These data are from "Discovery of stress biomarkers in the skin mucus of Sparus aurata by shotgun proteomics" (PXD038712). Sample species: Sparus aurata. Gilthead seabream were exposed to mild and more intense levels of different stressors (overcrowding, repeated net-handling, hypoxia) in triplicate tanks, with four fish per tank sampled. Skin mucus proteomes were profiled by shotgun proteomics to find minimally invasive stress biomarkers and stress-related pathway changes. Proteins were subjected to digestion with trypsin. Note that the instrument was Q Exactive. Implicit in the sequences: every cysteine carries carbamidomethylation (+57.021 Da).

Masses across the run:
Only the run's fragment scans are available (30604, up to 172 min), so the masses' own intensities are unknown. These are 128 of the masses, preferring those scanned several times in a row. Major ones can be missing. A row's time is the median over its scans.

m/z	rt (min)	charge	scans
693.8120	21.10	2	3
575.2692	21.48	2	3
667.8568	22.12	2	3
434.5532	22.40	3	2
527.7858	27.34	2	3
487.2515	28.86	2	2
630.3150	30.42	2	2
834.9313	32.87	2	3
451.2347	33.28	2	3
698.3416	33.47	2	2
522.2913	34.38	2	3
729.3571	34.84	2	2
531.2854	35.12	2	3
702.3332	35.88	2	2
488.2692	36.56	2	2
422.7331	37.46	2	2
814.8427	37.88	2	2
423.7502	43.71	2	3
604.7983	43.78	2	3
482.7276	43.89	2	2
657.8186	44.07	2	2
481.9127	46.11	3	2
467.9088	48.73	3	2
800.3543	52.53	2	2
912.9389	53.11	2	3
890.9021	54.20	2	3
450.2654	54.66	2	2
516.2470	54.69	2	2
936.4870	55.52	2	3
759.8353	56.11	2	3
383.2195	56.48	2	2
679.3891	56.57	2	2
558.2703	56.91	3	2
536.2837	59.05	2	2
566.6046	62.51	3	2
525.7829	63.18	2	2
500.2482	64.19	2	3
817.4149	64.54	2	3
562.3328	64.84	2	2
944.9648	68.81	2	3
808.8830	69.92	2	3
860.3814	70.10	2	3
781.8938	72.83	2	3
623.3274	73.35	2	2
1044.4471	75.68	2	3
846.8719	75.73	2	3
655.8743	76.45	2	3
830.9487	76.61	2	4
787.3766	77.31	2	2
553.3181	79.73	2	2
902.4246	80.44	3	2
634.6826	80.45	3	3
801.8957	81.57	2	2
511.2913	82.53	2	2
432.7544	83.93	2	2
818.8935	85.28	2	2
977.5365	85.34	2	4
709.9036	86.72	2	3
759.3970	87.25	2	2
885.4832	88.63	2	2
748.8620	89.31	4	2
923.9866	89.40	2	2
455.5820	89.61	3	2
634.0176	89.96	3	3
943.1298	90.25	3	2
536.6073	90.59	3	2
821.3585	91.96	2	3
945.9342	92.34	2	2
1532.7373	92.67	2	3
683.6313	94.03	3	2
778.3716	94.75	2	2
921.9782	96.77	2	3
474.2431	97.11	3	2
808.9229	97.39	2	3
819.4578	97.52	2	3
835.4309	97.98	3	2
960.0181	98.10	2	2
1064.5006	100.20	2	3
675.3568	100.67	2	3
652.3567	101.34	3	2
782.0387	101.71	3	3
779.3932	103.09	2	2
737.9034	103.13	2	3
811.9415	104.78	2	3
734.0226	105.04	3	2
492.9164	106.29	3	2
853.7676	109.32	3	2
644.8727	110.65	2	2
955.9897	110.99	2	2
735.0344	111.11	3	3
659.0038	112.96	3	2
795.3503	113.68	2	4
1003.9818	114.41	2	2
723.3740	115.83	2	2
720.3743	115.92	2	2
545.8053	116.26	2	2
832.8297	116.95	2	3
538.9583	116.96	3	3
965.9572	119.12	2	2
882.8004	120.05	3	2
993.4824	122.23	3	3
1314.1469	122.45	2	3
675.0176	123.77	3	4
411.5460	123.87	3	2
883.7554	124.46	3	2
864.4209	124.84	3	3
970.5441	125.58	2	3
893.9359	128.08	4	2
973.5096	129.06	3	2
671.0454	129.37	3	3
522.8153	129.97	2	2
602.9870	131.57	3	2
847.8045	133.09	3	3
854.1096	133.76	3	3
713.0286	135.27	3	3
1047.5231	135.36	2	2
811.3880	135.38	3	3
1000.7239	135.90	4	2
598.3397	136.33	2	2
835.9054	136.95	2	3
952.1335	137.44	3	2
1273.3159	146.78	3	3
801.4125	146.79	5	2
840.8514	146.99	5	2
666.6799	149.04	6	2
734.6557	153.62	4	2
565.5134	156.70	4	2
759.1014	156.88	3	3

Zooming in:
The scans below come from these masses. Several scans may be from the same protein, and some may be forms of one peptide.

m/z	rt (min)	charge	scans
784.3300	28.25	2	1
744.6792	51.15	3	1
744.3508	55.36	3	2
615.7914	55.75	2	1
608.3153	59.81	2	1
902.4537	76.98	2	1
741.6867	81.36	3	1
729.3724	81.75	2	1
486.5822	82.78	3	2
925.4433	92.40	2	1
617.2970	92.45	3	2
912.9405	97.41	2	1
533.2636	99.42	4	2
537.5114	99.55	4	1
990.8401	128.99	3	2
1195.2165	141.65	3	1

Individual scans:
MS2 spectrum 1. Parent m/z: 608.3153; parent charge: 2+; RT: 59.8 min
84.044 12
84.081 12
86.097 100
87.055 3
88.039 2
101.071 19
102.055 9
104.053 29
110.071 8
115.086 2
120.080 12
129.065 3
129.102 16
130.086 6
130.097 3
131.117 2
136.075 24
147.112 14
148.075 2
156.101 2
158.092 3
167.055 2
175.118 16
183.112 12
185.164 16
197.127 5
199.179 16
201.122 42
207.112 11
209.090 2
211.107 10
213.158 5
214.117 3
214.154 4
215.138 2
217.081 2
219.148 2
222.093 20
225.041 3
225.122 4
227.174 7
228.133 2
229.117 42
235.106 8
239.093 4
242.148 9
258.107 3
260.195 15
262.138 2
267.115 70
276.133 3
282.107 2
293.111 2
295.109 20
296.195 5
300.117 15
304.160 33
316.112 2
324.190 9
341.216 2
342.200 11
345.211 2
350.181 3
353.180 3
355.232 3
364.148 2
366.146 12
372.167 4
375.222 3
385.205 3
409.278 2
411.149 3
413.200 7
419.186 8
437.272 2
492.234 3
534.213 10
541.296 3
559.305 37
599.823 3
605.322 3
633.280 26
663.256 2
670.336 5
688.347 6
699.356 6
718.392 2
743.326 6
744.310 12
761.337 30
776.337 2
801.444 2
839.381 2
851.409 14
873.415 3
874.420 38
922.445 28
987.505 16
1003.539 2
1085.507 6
Peak labels:
  175.118 y1 +R
  304.160 y2 +E
  419.186 y3 +D
  534.213 y4 +D
  633.280 y5 +V
  761.337 y6 +Q
  874.420 y7 +L
  987.505 y8 +I
  229.117 b2 +EV
  342.200 b3 +I
  158.092 y1-17
  743.326 y6-18
  744.310 y6-17
  372.167 y6-18^2
  211.107 b2-18
  324.190 b3-18
  437.272 b4-18
  102.055 a1
  201.122 a2
  185.164 internal VI-28
  199.179 internal IL-28
  213.158 internal VI
  214.154 internal LQ-28
  227.174 internal IL
  228.133 internal QV
  242.148 internal LQ
  341.216 internal LQV
  355.232 internal ILQ
  84.044 E-18 immonium
  86.097 L/I immonium
  88.039 D immonium
  101.071 Q immonium
Hits: {"EVILQVDDER": 0.99}
Protein: Myosin-9 (MYH9, A0A671YF98)

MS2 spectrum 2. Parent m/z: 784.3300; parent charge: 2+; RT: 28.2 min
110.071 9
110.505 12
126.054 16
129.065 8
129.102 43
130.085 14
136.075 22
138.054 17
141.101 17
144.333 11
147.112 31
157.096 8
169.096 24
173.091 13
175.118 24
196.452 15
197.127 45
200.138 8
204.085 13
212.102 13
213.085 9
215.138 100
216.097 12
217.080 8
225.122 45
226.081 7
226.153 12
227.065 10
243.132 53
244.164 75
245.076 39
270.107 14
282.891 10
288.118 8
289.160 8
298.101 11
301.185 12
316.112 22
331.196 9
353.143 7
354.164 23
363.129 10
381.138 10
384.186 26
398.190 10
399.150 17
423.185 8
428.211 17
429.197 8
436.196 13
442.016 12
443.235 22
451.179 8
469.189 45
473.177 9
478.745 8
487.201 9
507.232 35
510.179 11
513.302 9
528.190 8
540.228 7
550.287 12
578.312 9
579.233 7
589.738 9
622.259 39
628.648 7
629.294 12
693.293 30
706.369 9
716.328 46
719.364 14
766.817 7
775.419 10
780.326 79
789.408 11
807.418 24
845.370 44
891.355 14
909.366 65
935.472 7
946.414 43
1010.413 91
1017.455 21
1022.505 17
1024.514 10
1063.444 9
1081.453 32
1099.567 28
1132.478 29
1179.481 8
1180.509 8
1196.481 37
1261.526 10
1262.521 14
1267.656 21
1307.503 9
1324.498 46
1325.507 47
Peak labels:
  175.118 y1 +R
  289.160 y2 +N
  436.196 y3 +M[+15.9949]
  507.232 y4 +A
  622.259 y5 +D
  693.293 y6 +A
  780.326 y7 +S
  909.366 y8 +E
  1010.413 y9 +T
  1081.453 y10 +A
  1196.481 y11 +D
  1325.507 y12 +E
  243.132 b2 +EL
  487.201 b4 +ED
  443.235 y4-64
  629.294 y6-64
  716.328 y7-64
  845.370 y8-64
  891.355 y8-18
  946.414 y9-64
  1017.455 y10-64
  1063.444 y10-18
  1132.478 y11-64
  589.738 y11-18^2
  1261.526 y12-64
  1307.503 y12-18
  225.122 b2-18
  354.164 b3-18
  469.189 b4-18
  540.228 b5-18
  215.138 a2
  173.091 internal AT
  217.080 internal ES
  227.065 internal ED-18
  245.076 internal ED
  270.107 internal DAT-18
  288.118 internal DAT
  298.101 internal EDA-18
  316.112 internal EDA
  429.197 internal LEDA
  1262.521 y12-64 isotope
Hits: {"ELEDATESADAM[+15.9949]NR": 0.99}
Protein: Myosin-9 (MYH9, A0A671YF98)

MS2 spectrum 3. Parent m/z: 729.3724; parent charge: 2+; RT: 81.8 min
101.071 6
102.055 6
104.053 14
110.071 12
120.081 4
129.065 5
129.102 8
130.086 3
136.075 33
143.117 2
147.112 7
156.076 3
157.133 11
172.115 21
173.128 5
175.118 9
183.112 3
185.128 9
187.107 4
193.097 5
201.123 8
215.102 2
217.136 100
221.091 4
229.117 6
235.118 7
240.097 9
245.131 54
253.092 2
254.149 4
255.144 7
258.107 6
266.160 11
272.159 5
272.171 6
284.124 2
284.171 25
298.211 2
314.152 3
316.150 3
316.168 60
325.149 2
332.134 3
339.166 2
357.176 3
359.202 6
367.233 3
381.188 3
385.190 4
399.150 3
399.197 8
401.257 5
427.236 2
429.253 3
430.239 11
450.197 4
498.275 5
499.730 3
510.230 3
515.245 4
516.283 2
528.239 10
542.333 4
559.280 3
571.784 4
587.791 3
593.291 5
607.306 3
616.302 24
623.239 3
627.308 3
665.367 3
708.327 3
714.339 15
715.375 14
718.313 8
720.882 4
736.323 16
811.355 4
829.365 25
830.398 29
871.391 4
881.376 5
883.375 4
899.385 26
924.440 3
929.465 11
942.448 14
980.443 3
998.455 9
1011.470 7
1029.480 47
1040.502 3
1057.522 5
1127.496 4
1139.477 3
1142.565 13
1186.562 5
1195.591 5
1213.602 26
Peak labels:
  147.112 y1 +K
  284.171 y2 +H
  399.197 y3 +D
  528.239 y4 +E
  627.308 y5 +V
  714.339 y6 +S
  829.365 y7 +D
  942.448 y8 +I
  1029.480 y9 +S
  515.245 y9^2
  1142.565 y10 +L
  571.784 y10^2
  1213.602 y11 +A
  607.306 y11^2
  245.131 b2 +MI
  316.168 b3 +A
  429.253 b4 +L
  516.283 b5 +S
  129.102 y1-18
  130.086 y1-17
  266.160 y2-18
  381.188 y3-18
  510.230 y4-18
  811.355 y7-18
  924.440 y8-18
  1011.470 y9-18
  1195.591 y11-18
  498.275 b5-18
  217.136 a2
  401.257 a4
  157.133 internal IA-28
  173.128 internal LS-28
  183.112 internal LS-18
  185.128 internal IA
  187.107 internal SV
  201.123 internal LS
  229.117 internal ID
  253.092 internal DH
  254.149 internal ALS-18
  272.159 internal ALS
  298.211 internal IAL
  316.150 internal SID
  102.055 E immonium
  104.053 M immonium
  110.071 H immonium
Hits: {"MIALSIDSVEDHK": 0.99}
Protein: Peroxiredoxin-6 (prdx6, A0A671V7L5)
Probably mixed in: HPDADSLYVEQVDVGEASPR, 3+, precursor 728.68. Ions: y1 175.118, b2 235.118, y2 272.171, y3 359.202, y4 430.239, y5 559.280, y6 616.302, b6 623.239, y7 715.375, b7 736.323, y8 830.398, b8 899.385, y9 929.465, b9 998.455, y10 1057.522, b10 1127.496, y11 1186.562

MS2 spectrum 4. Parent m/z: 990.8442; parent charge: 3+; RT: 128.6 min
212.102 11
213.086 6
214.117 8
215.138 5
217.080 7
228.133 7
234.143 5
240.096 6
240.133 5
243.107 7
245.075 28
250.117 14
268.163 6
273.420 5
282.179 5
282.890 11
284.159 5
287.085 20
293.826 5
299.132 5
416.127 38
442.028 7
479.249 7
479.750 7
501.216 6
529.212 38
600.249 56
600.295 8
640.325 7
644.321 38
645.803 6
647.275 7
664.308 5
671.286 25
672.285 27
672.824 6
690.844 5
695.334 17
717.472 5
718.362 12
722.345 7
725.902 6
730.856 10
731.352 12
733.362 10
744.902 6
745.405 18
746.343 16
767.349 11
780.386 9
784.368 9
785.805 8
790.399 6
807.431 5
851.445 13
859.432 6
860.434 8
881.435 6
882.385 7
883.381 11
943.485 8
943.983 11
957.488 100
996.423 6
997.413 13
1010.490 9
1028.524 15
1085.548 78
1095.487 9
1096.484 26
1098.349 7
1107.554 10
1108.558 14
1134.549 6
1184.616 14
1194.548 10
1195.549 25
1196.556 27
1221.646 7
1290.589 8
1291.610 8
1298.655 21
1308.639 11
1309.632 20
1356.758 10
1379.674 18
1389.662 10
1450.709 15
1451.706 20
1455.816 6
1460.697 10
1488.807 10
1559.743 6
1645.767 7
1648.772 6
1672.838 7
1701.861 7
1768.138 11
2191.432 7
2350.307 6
Peak labels:
  718.362 y7
  860.434 y9 +AA
  957.488 y10 +P
  479.249 y10^2
  1028.524 y11 +A
  1085.548 y12 +G
  1184.616 y13 +V
  1298.655 y14 +N
  644.321 b6
  1290.589 b12
  645.803 b12^2
  1389.662 b13 +V
  695.334 b13^2
  1460.697 b14 +A
  730.856 b14^2
  780.386 b15^2 +V
  1672.838 b16 +L
  943.485 b18^2 +NV
  722.345 b14-17^2
  228.133 internal VGA
  240.133 internal APA
  299.132 internal PNS
  647.275 internal PNSSFN
  479.750 y10^2 isotope
  731.352 b14^2 isotope
  943.983 b18^2 isotope
Hits: {"KADSELPNSSFNVAVLNVGAPAAGMNAAVR": 0.90}
Protein: ATP-dependent 6-phosphofructokinase (PFKP, A0A671Z1C6)

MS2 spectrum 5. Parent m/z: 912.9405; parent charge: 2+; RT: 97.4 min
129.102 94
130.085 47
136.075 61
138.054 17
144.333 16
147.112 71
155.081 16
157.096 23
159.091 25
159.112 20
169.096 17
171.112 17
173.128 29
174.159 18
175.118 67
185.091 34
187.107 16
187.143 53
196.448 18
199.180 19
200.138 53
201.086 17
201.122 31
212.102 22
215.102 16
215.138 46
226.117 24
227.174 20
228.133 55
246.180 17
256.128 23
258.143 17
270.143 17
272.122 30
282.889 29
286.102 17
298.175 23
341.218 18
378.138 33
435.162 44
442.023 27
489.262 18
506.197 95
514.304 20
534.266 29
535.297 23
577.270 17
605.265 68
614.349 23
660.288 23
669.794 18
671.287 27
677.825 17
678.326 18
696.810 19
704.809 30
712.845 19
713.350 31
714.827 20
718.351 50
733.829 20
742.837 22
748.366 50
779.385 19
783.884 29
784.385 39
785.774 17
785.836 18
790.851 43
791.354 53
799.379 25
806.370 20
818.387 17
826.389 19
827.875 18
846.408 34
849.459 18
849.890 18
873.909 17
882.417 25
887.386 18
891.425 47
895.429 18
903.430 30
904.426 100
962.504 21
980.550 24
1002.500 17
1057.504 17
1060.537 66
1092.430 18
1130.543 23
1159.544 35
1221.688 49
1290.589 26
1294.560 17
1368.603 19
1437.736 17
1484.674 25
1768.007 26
Peak labels:
  175.118 y1 +R
  534.266 y4 +PFD
  718.351 y6 +PS
  846.408 y8 +GA
  903.430 y9 +G
  1159.544 y11 +QQ
  1290.589 y12 +M
  1484.674 y14 +GH
  742.837 y14^2
  799.379 y15^2 +L
  228.133 b2 +NI
  341.218 b3 +L
  535.297 b5 +GH
  733.829 y14-18^2
  200.138 a2
  904.426 parent-17^2
  226.117 internal GAP
  256.128 internal APS
Hits: {"NILGHMQQGGAPSPFDR": 0.99}
Protein: ATP-dependent 6-phosphofructokinase (PFKP, A0A671Z1C6)

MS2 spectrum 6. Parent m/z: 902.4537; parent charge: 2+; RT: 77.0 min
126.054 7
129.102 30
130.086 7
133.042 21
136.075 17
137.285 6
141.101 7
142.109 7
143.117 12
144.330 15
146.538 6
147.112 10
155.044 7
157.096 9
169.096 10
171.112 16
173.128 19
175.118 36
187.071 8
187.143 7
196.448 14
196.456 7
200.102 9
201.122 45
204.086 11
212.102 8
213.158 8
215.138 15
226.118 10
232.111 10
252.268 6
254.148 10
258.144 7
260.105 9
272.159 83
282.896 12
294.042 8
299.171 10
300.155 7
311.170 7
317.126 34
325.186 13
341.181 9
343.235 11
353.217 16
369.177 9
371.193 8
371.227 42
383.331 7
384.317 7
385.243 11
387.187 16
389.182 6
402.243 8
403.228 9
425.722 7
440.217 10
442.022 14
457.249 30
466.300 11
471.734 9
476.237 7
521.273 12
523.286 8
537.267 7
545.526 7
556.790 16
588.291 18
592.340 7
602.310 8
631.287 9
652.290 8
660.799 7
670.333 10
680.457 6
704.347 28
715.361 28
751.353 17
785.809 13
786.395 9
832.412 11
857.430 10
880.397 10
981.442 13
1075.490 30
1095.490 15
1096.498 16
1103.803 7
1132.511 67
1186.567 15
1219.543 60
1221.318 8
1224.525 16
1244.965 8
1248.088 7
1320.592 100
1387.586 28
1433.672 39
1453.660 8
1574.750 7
Peak labels:
  175.118 y1 +R
  402.243 y4 +GAV
  704.347 y7 +GMN
  832.412 y8 +Q
  1075.490 y11 +GDA
  1132.511 y12 +G
  1219.543 y13 +S
  1320.592 y14 +T
  660.799 y14^2
  1433.672 y15 +L
  201.122 b2 +SI
  272.159 b3 +A
  371.227 b4 +V
  652.290 y14-17^2
  254.148 b3-18
  353.217 b4-18
  466.300 b5-18
  173.128 a2
  343.235 a4
  143.117 internal AV-28
  171.112 internal AV
  187.071 internal DA
  187.143 internal LT-28
  200.102 internal AQ
  213.158 internal VL
  215.138 internal LT
  385.243 internal AVLT
Hits: {"SIAVLTSGGDAQGMNGAVR": 0.99}
Protein: ATP-dependent 6-phosphofructokinase (PFKP, A0A671Z1C6)
Probably mixed in: GVCVYENTEYMPNAR, 2+, precursor 901.90. Ions: b2 157.096, b3 317.126, y4 457.249, y5 588.291, y6 751.353, y7 880.397, y8 981.442, y9 1095.490, y10 1224.525, y11 1387.586

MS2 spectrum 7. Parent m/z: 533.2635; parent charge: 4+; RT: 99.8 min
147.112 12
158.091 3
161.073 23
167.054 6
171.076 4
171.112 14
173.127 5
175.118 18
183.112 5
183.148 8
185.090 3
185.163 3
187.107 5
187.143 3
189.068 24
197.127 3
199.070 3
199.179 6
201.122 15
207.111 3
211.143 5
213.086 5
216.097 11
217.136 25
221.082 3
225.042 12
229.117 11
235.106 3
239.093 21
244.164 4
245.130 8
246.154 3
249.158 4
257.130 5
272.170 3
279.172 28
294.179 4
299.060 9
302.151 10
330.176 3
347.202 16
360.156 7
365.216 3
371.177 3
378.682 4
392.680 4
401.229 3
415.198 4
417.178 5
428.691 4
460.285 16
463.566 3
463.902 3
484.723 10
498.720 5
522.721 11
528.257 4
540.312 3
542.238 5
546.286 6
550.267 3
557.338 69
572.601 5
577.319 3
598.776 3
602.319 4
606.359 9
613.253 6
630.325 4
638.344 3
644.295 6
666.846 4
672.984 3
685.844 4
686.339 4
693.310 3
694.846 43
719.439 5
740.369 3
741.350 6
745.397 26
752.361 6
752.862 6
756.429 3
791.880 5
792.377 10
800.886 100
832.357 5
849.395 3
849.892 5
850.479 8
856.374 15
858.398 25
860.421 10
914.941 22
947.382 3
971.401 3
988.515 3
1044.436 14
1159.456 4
Peak labels:
  175.118 y1 +R
  246.154 y2 +A
  347.202 y3 +T
  460.285 y4 +L
  557.338 y5 +P
  279.172 y5^2
  745.397 y7 +GM
  860.421 y8 +D
  988.515 y9 +K
  330.176 y9^3
  630.325 y11^2 +RD
  694.846 y12^2 +E
  463.566 y12^3
  752.361 y13^2 +D
  800.886 y14^2 +P
  858.398 y15^2 +D
  572.601 y15^3
  914.941 y16^2 +L
  672.984 y18^3 +GM
  171.112 b2 +LG
  302.151 b3 +M
  158.091 y1-17
  540.312 y5-17
  685.844 y12-18^2
  686.339 y12-17^2
  791.880 y14-18^2
  792.377 y14-17^2
  849.395 y15-18^2
  849.892 y15-17^2
  161.073 internal GM-28
  183.148 internal PL-28
  185.090 internal DP-28
  189.068 internal GM
  201.122 internal LD-28
  211.143 internal PL
  213.086 internal DP
  217.136 internal ML-28
  229.117 internal LD
  245.130 internal ML
  360.156 internal MLD
  417.178 internal GMLD
  613.253 internal PDERD
  741.350 internal PDERDK
  463.902 y12^3 isotope
  752.862 y13^2 isotope
Hits: {"LGMLDPDERDKDGMPLTAR": 0.99}
Protein: Peroxiredoxin-6 (prdx6, A0A671V7L5)

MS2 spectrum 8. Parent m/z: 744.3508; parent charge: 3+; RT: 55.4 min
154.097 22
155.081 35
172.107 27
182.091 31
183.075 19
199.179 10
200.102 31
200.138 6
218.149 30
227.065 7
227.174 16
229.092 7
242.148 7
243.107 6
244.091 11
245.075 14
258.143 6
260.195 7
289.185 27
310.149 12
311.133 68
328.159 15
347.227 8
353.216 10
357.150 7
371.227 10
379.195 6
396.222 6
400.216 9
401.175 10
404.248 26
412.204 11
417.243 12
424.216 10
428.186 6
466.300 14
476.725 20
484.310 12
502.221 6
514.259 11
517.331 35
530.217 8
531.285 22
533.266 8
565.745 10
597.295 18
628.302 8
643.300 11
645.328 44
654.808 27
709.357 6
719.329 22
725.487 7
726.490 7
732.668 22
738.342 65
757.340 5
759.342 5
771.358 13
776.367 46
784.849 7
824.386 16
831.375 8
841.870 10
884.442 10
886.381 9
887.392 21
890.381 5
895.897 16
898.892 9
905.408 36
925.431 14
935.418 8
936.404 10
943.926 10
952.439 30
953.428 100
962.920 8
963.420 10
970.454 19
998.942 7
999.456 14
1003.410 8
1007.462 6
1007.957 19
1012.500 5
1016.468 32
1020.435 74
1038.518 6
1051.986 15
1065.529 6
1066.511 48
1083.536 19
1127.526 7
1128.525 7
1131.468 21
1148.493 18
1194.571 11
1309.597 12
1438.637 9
Peak labels:
  218.149 y2 +AK
  289.185 y3 +A
  417.243 y4 +Q
  531.285 y5 +N
  645.328 y6 +N
  776.367 y7 +M
  905.408 y8 +E
  1020.435 y9 +D
  1148.493 y10 +Q
  831.375 y14^2
  895.897 y15^2 +E
  952.439 y16^2 +L
  1016.468 y17^2 +Q
  1051.986 y18^2 +A
  200.102 b2 +QA
  328.159 b3 +Q
  970.454 b8
  1083.536 b9 +L
  200.138 y2-18
  400.216 y4-17
  514.259 y5-17
  628.302 y6-17
  759.342 y7-17
  887.392 y8-18
  1003.410 y9-17
  1131.468 y10-17
  565.745 y10-18^2
  943.926 y16-17^2
  1007.957 y17-17^2
  182.091 b2-18
  183.075 b2-17
  310.149 b3-18
  311.133 b3-17
  424.216 b4-17
  709.357 b6-17
  824.386 b7-17
  412.204 b7-18^2
  953.428 b8-17
  476.725 b8-18^2
  1065.529 b9-18
  1066.511 b9-17
  533.266 b9-18^2
  1194.571 b10-17
  597.295 b10-18^2
  1309.597 b11-17
  654.808 b11-18^2
  1438.637 b12-17
  719.329 b12-18^2
  784.849 b13-18^2
  841.870 b14-18^2
  898.892 b15-18^2
  962.920 b16-18^2
  963.420 b16-17^2
  172.107 a2
  738.342 parent-18^3
  227.065 internal DE-18
  229.092 internal NN
  242.148 internal QL
  243.107 internal NQ
  244.091 internal QD
  245.075 internal DE
  357.150 internal NNQ
  401.175 internal ERD
  428.186 internal NNQA
  530.217 internal ERDE
Hits: {"QAQLERDELQDEMNNQAAK": 0.99}
Protein: Myosin-9 (MYH9, A0A671YF98)

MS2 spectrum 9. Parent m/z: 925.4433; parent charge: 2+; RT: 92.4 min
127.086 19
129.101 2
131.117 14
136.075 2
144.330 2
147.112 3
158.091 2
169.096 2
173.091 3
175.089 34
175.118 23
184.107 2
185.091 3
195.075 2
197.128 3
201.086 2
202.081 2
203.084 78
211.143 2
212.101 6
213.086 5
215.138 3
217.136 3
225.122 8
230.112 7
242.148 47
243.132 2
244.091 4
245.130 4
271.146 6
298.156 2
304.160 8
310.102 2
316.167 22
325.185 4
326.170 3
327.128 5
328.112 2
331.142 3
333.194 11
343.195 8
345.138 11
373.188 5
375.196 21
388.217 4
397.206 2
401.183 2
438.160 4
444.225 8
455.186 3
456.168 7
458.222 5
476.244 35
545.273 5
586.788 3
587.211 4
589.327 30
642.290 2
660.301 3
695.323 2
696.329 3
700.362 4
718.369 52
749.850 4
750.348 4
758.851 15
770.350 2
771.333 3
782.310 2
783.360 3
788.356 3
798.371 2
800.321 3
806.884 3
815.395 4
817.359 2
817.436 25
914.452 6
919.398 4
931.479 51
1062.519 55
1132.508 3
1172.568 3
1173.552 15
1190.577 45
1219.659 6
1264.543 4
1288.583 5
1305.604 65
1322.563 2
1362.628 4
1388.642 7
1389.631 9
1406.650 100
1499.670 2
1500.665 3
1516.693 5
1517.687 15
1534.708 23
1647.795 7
Peak labels:
  175.118 y1 +R
  304.160 y2 +E
  375.196 y3 +A
  476.244 y4 +T
  589.327 y5 +L
  718.369 y6 +E
  817.436 y7 +V
  931.479 y8 +N
  1062.519 y9 +M
  1190.577 y10 +Q
  1305.604 y11 +D
  1406.650 y12 +T
  1534.708 y13 +Q
  1647.795 y14 +L
  203.084 b2 +AM
  316.167 b3 +L
  444.225 b4 +Q
  545.273 b5 +T
  660.301 b6 +D
  788.356 b7 +Q
  919.398 b8 +M
  1132.508 b10 +NV
  158.091 y1-17
  700.362 y6-18
  914.452 y8-17
  1172.568 y10-18
  1173.552 y10-17
  586.788 y10-18^2
  1288.583 y11-17
  1388.642 y12-18
  1389.631 y12-17
  1516.693 y13-18
  1517.687 y13-17
  758.851 y13-18^2
  815.395 y14-18^2
  298.156 b3-18
  642.290 b6-18
  770.350 b7-18
  771.333 b7-17
  175.089 a2
  173.091 internal TA
  197.128 internal LT-18
  201.086 internal AE
  212.101 internal QT-18
  215.138 internal LT
  217.136 internal ML-28
  225.122 internal EL-18
  230.112 internal QT
  242.148 internal LQ
  243.132 internal EL
  244.091 internal DQ
  245.130 internal ML
  325.185 internal LQT-18
  327.128 internal QTD-18
  343.195 internal LQT
  345.138 internal QTD
  373.188 internal MLQ
  458.222 internal LQTD
Hits: {"AMLQTDQMNVELTAER": 0.99}
Protein: Myosin-9 (MYH9, A0A671YF98)

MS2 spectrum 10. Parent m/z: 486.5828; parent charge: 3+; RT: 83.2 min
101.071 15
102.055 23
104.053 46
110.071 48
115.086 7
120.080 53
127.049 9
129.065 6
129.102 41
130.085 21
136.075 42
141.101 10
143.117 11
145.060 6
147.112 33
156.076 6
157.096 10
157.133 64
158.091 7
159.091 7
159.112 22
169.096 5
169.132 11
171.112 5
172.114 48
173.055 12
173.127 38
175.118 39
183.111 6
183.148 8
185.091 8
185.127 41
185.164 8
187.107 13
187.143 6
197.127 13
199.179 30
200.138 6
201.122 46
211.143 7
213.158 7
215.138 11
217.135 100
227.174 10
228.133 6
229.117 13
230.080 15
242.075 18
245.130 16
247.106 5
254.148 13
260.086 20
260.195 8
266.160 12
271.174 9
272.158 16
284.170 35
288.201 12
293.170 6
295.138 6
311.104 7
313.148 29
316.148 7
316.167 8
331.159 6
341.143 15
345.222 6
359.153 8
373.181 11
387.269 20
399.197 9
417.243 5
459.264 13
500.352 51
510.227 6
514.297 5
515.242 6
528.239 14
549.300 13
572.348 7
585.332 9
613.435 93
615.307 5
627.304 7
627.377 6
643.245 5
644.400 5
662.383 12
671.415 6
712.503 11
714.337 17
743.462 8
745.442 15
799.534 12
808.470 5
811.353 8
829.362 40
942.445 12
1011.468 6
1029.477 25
The same neutral mass as scan 3, in a different charge state. The peaks in common include that scan's y3, y4, y5, y6, y7, y8, y9 and y9^2.
Peak labels:
  147.112 y1 +K
  284.170 y2 +H
  399.197 y3 +D
  528.239 y4 +E
  627.304 y5 +V
  714.337 y6 +S
  829.362 y7 +D
  942.445 y8 +I
  1029.477 y9 +S
  515.242 y9^2
  245.130 b2 +MI
  316.167 b3 +A
  129.102 y1-18
  130.085 y1-17
  266.160 y2-18
  510.227 y4-18
  811.353 y7-18
  1011.468 y9-18
  217.135 a2
  254.148 internal ALS-18
  272.158 internal ALS
  316.148 internal SID
  102.055 E immonium
  104.053 M immonium
  110.071 H immonium
Hits: {"MIALSIDSVEDHK": 0.99}
Protein: Peroxiredoxin-6 (prdx6, A0A671V7L5)

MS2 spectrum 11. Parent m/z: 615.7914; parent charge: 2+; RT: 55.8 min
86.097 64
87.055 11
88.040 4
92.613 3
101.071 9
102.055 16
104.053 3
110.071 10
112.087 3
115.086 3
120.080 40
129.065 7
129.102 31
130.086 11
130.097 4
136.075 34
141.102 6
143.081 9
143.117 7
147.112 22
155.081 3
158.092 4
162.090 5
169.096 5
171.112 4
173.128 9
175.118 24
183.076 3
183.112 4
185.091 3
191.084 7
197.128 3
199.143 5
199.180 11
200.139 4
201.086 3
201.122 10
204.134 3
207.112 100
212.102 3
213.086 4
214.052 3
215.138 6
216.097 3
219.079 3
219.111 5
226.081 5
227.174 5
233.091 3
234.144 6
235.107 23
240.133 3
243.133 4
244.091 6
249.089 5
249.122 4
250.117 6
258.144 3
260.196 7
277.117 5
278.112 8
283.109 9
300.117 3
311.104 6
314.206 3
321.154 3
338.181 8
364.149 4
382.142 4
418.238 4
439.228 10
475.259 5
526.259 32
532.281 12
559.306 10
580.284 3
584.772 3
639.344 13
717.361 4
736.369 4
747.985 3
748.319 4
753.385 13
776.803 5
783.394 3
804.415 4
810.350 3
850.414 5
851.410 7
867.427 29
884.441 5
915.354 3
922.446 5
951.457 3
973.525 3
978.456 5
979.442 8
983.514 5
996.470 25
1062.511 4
Peak labels:
  175.118 y1 +R
  338.181 y2 +Y
  439.228 y3 +T
  526.259 y4 +S
  639.344 y5 +L
  753.385 y6 +N
  867.427 y7 +N
  996.470 y8 +E
  235.107 b2 +SF
  364.149 b3 +E
  158.092 y1-17
  321.154 y2-17
  978.456 y8-18
  979.442 y8-17
  207.112 a2
  173.128 internal LS-28
  183.112 internal LS-18
  201.122 internal LS
  216.097 internal EN-28
  226.081 internal EN-18
  244.091 internal EN
  249.122 internal FE-28
  277.117 internal FE
  86.097 L/I immonium
  87.055 N immonium
  102.055 E immonium
  112.087 R-17 immonium
  120.080 F immonium
  136.075 Y immonium
Hits: {"SFENNLSTYR": 0.99}
Protein: ATP-dependent 6-phosphofructokinase (PFKP, A0A671Z1C6)

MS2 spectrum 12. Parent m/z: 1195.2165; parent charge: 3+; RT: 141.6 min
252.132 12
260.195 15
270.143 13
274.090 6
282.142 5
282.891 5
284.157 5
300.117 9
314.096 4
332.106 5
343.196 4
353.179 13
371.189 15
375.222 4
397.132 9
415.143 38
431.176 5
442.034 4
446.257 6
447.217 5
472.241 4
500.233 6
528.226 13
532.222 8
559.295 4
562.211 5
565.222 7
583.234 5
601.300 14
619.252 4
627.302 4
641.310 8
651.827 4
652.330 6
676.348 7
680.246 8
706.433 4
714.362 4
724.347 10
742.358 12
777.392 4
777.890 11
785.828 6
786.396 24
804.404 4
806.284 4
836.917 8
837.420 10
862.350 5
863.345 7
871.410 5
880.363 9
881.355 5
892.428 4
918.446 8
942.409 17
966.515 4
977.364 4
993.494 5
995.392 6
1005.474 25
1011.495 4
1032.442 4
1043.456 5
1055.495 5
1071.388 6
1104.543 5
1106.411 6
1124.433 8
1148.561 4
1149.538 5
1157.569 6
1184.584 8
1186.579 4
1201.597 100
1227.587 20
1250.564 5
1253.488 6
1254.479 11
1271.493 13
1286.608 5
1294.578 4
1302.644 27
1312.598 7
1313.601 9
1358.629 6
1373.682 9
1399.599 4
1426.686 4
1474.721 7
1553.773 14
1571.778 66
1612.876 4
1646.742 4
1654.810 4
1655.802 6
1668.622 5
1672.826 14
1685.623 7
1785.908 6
Peak labels:
  260.195 y2 +LK
  375.222 y3 +D
  446.257 y4 +A
  676.348 y6 +TE
  804.404 y7 +Q
  918.446 y8 +N
  1005.474 y9 +S
  1104.543 y10 +V
  1201.597 y11 +P
  601.300 y11^2
  1302.644 y12 +T
  651.827 y12^2
  1373.682 y13 +A
  1474.721 y14 +T
  1571.778 y15 +P
  786.396 y15^2
  1672.826 y16 +T
  836.917 y16^2
  1785.908 y17 +L
  431.176 b4
  532.222 b5 +T
  619.252 b6 +S
  880.363 b8 +NF
  995.392 b9 +D
  1124.433 b10 +E
  1271.493 b11 +F
  1685.623 b15
  1553.773 y15-18
  777.392 y15-18^2
  1654.810 y16-18
  1655.802 y16-17
  1148.561 y22-17^2
  1286.608 y24-17^2
  862.350 b8-18
  1106.411 b10-18
  1253.488 b11-18
  1254.479 b11-17
  1668.622 b15-17
  252.132 internal PTA-18
  270.143 internal PTA
  284.157 internal PVS
  300.117 internal PDS
  314.096 internal DDT-18
  332.106 internal DDT
  371.189 internal TPTA
  415.143 internal PDSD
  528.226 internal PDSDI
  627.302 internal PVSNQT
  641.310 internal PDSDIL
  652.330 y12^2 isotope
  837.420 y16^2 isotope
Hits: {"SIDDTSNFDEFPDSDILTPTATPVSNQTEADLK": 0.99}
Protein: non-specific serine/threonine protein kinase (STK38, A0A671VT25)

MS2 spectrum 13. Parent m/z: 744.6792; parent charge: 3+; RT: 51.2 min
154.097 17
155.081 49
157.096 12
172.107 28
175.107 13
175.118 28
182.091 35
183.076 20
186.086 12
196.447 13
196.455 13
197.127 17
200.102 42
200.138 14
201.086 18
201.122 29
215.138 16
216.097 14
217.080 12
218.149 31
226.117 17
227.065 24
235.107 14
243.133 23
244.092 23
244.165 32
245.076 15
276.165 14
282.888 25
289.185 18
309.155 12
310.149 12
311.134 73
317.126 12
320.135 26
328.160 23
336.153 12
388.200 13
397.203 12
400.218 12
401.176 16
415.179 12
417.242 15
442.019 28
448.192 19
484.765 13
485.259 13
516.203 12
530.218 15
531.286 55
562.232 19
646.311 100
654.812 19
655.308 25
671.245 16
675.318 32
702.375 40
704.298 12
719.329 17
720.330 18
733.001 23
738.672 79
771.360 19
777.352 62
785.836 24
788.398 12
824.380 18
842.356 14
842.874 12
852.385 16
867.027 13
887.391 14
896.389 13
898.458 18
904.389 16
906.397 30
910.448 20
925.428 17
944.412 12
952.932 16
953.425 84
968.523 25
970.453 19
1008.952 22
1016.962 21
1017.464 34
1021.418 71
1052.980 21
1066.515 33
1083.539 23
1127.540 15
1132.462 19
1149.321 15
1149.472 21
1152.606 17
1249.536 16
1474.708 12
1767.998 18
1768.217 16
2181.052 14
Compared with scan 8, the neutral mass is about 0.99 Da heavier. Shared peaks include that scan's b2, b3, b8, b9, y2, y3, y4 and y5. Moved by the same mass: scan 8's y6 to 646.311, y7 to 777.352, y8 to 906.397, y9 to 1021.418, y10 to 1149.472.
Peak labels:
  218.149 y2 +AK
  289.185 y3 +A
  417.242 y4 +Q
  531.286 y5 +N
  646.311 y6 +N[+0.9840]
  777.352 y7 +M
  906.397 y8 +E
  1021.418 y9 +D
  1149.472 y10 +Q
  896.389 y15^2
  952.932 y16^2 +L
  1016.962 y17^2 +Q
  200.102 b2 +QA
  328.160 b3 +Q
  970.453 b8
  1083.539 b9 +L
  200.138 y2-18
  201.122 y2-17
  400.218 y4-17
  1132.462 y10-17
  887.391 y15-18^2
  944.412 y16-17^2
  182.091 b2-18
  183.076 b2-17
  310.149 b3-18
  311.134 b3-17
  824.380 b7-17
  953.425 b8-17
  1066.515 b9-17
  654.812 b11-18^2
  719.329 b12-18^2
  842.356 b14-18^2
  172.107 a2
  738.672 parent-18^3
  215.138 internal LE-28
  216.097 internal QD-28
  217.080 internal DE-28
  227.065 internal DE-18
  243.133 internal LE
  244.092 internal QD
  245.076 internal DE
  401.176 internal ERD
  530.218 internal ERDE
  655.308 b11-18^2 isotope
  1017.464 y17^2 isotope
Hits: {"QAQLERDELQDEMN[+0.9840]NQAAK": 0.98}
Protein: Myosin-9 (MYH9, A0A671YF98)

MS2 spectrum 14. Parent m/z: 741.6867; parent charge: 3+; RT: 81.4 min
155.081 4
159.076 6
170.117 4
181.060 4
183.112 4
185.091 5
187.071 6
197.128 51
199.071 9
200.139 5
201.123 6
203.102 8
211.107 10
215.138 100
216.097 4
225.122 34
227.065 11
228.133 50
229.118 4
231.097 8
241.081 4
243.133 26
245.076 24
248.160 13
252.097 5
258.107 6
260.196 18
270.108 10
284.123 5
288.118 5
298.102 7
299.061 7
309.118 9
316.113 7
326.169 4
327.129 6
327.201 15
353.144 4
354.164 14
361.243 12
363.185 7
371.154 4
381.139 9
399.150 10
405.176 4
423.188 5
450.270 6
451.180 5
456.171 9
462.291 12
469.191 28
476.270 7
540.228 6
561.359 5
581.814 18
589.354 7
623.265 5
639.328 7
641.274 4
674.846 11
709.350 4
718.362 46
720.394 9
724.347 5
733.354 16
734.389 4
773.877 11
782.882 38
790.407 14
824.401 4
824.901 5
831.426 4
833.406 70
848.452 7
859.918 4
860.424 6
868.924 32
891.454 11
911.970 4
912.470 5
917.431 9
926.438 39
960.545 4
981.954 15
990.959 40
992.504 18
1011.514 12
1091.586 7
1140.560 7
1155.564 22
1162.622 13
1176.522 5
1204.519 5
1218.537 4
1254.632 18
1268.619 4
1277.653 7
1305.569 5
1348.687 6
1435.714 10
Compared with scan 2, this peptide measures about 655.39 Da heavier. The peaks in common include scan 2's b2. Shifted by that mass: that scan's y3 to 1091.586 (y9 here), y4 to 1162.622 (y10 here), y5 to 1277.653 (y11 here), y6 to 1348.687 (y12 here), y7 to 1435.714 (y13 here).
Peak labels:
  260.196 y2 +LK
  361.243 y3 +T
  462.291 y4 +T
  561.359 y5 +V
  960.545 y8 +NRE
  1091.586 y9 +M
  1162.622 y10 +A
  581.814 y10^2
  1277.653 y11 +D
  639.328 y11^2
  1348.687 y12 +A
  674.846 y12^2
  1435.714 y13 +S
  718.362 y13^2
  782.882 y14^2 +E
  833.406 y15^2 +T
  868.924 y16^2 +A
  926.438 y17^2 +D
  990.959 y18^2 +E
  243.133 b2 +EL
  709.350 y13-18^2
  773.877 y14-18^2
  824.401 y15-18^2
  859.918 y16-18^2
  917.431 y17-18^2
  981.954 y18-18^2
  225.122 b2-18
  354.164 b3-18
  469.191 b4-18
  540.228 b5-18
  641.274 b6-18
  215.138 a2
  159.076 internal SA
  183.112 internal VT-18
  185.091 internal TT-18
  187.071 internal DA
  201.123 internal VT
  203.102 internal TT
  211.107 internal EV-18
  227.065 internal ED-18
  229.118 internal EV
  231.097 internal TE
  245.076 internal ED
  258.107 internal ADA
  270.108 internal DAT-18
  288.118 internal DAT
  298.102 internal EDA-18
  316.113 internal EDA
  824.901 y15-18^2 isotope
  860.424 y16-18^2 isotope
Hits: {"ELEDATESADAMNREVTTLK": 0.99}
Protein: Myosin-9 (MYH9, A0A671YF98)

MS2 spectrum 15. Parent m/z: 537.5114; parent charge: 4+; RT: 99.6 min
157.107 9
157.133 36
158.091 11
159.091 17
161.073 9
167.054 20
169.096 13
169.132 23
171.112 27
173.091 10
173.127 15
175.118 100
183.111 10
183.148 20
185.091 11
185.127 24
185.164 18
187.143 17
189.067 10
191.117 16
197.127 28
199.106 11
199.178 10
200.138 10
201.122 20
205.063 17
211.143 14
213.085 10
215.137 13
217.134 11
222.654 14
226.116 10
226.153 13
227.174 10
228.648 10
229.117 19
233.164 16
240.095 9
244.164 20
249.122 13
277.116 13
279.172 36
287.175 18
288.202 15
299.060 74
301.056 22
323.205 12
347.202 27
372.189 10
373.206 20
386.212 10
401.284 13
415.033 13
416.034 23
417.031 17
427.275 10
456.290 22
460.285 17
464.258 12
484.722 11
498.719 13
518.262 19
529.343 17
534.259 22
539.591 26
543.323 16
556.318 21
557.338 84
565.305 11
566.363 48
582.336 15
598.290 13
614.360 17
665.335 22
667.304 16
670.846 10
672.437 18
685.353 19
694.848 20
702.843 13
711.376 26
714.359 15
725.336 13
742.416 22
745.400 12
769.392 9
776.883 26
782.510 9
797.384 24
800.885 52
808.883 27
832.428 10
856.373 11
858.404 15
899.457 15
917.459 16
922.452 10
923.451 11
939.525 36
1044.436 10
Peak labels:
  175.118 y1 +R
  347.202 y3 +TA
  460.285 y4 +L
  557.338 y5 +P
  279.172 y5^2
  745.400 y7 +GM
  373.206 y7^2
  694.848 y12^2
  800.885 y14^2 +PD
  534.259 y14^3
  858.404 y15^2 +D
  171.112 b2 +LG
  157.107 y1-18
  158.091 y1-17
Hits: {"LGM[+15.9949]LDPDERDKDGMPLTAR selected as M+1": 0.95}
Protein: Peroxiredoxin-6 (prdx6, A0A671V7L5)

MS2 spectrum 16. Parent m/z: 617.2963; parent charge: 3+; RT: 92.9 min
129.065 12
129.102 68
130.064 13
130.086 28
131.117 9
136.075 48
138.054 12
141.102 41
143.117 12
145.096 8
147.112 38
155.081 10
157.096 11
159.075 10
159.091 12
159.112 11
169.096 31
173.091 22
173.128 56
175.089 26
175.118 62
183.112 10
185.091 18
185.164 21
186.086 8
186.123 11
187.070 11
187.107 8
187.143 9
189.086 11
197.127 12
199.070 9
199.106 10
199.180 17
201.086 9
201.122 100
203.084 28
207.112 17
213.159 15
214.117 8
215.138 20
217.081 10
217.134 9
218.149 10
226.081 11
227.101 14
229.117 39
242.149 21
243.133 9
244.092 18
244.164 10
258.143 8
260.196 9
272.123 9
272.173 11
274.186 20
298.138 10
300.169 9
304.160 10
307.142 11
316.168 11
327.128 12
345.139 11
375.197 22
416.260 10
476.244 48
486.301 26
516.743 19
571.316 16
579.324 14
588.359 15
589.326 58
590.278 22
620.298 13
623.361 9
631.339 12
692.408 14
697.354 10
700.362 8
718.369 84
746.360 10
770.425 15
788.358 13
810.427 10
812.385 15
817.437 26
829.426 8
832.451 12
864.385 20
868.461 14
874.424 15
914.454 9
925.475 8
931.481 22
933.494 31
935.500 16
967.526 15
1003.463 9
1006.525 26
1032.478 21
The same neutral mass as scan 9, in a different charge state and at about the same time. Shared peaks include that scan's y1, y2, y3, y4, y5, y6, y7 and y8.
Peak labels:
  175.118 y1 +R
  304.160 y2 +E
  375.197 y3 +A
  476.244 y4 +T
  589.326 y5 +L
  718.369 y6 +E
  817.437 y7 +V
  931.481 y8 +N
  203.084 b2 +AM
  316.168 b3 +L
  788.358 b7
  571.316 y5-18
  700.362 y6-18
  914.454 y8-17
  175.089 a2
  327.128 internal QTD-18
  345.139 internal QTD
Hits: {"AMLQTDQMNVELTAER": 0.99}
Protein: Myosin-9 (MYH9, A0A671YF98)

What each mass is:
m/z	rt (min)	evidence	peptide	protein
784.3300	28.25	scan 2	ELEDATESADAM[+15.9949]NR	MYH9
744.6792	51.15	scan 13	QAQLERDELQDEMN[+0.9840]NQAAK	MYH9
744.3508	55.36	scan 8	QAQLERDELQDEMNNQAAK	MYH9
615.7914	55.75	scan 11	SFENNLSTYR	PFKP
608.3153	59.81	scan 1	EVILQVDDER	MYH9
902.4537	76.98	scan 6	SIAVLTSGGDAQGMNGAVR	PFKP
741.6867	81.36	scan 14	ELEDATESADAMNREVTTLK	MYH9
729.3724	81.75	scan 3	MIALSIDSVEDHK	prdx6
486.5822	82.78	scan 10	MIALSIDSVEDHK	prdx6
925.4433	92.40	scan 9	AMLQTDQMNVELTAER	MYH9
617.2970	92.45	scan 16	AMLQTDQMNVELTAER	MYH9
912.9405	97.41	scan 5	NILGHMQQGGAPSPFDR	PFKP
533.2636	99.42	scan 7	LGMLDPDERDKDGMPLTAR	prdx6
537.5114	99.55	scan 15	LGM[+15.9949]LDPDERDKDGMPLTAR selected as M+1	prdx6
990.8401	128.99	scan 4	KADSELPNSSFNVAVLNVGAPAAGMNAAVR	PFKP
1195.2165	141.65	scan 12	SIDDTSNFDEFPDSDILTPTATPVSNQTEADLK	STK38

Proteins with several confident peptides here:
- Scans 1, 2, 8, 9, 13, 14 and 16: 5 peptides of Myosin-9 (MYH9, A0A671YF98). These scans cover residues 1702-1720, 1759-1774, 1850-1859 and 1903-1922 of its 1961 residues.
- Scans 3, 7, 10 and 15: 2 peptides of Peroxiredoxin-6 (prdx6, A0A671V7L5). These scans cover residues 67-79 and 112-130 of its 229 residues.
- Scans 4, 5, 6 and 11: 4 peptides of ATP-dependent 6-phosphofructokinase (PFKP, A0A671Z1C6). These scans cover residues 25-43, 385-394, 400-429 and 717-733 of its 844 residues.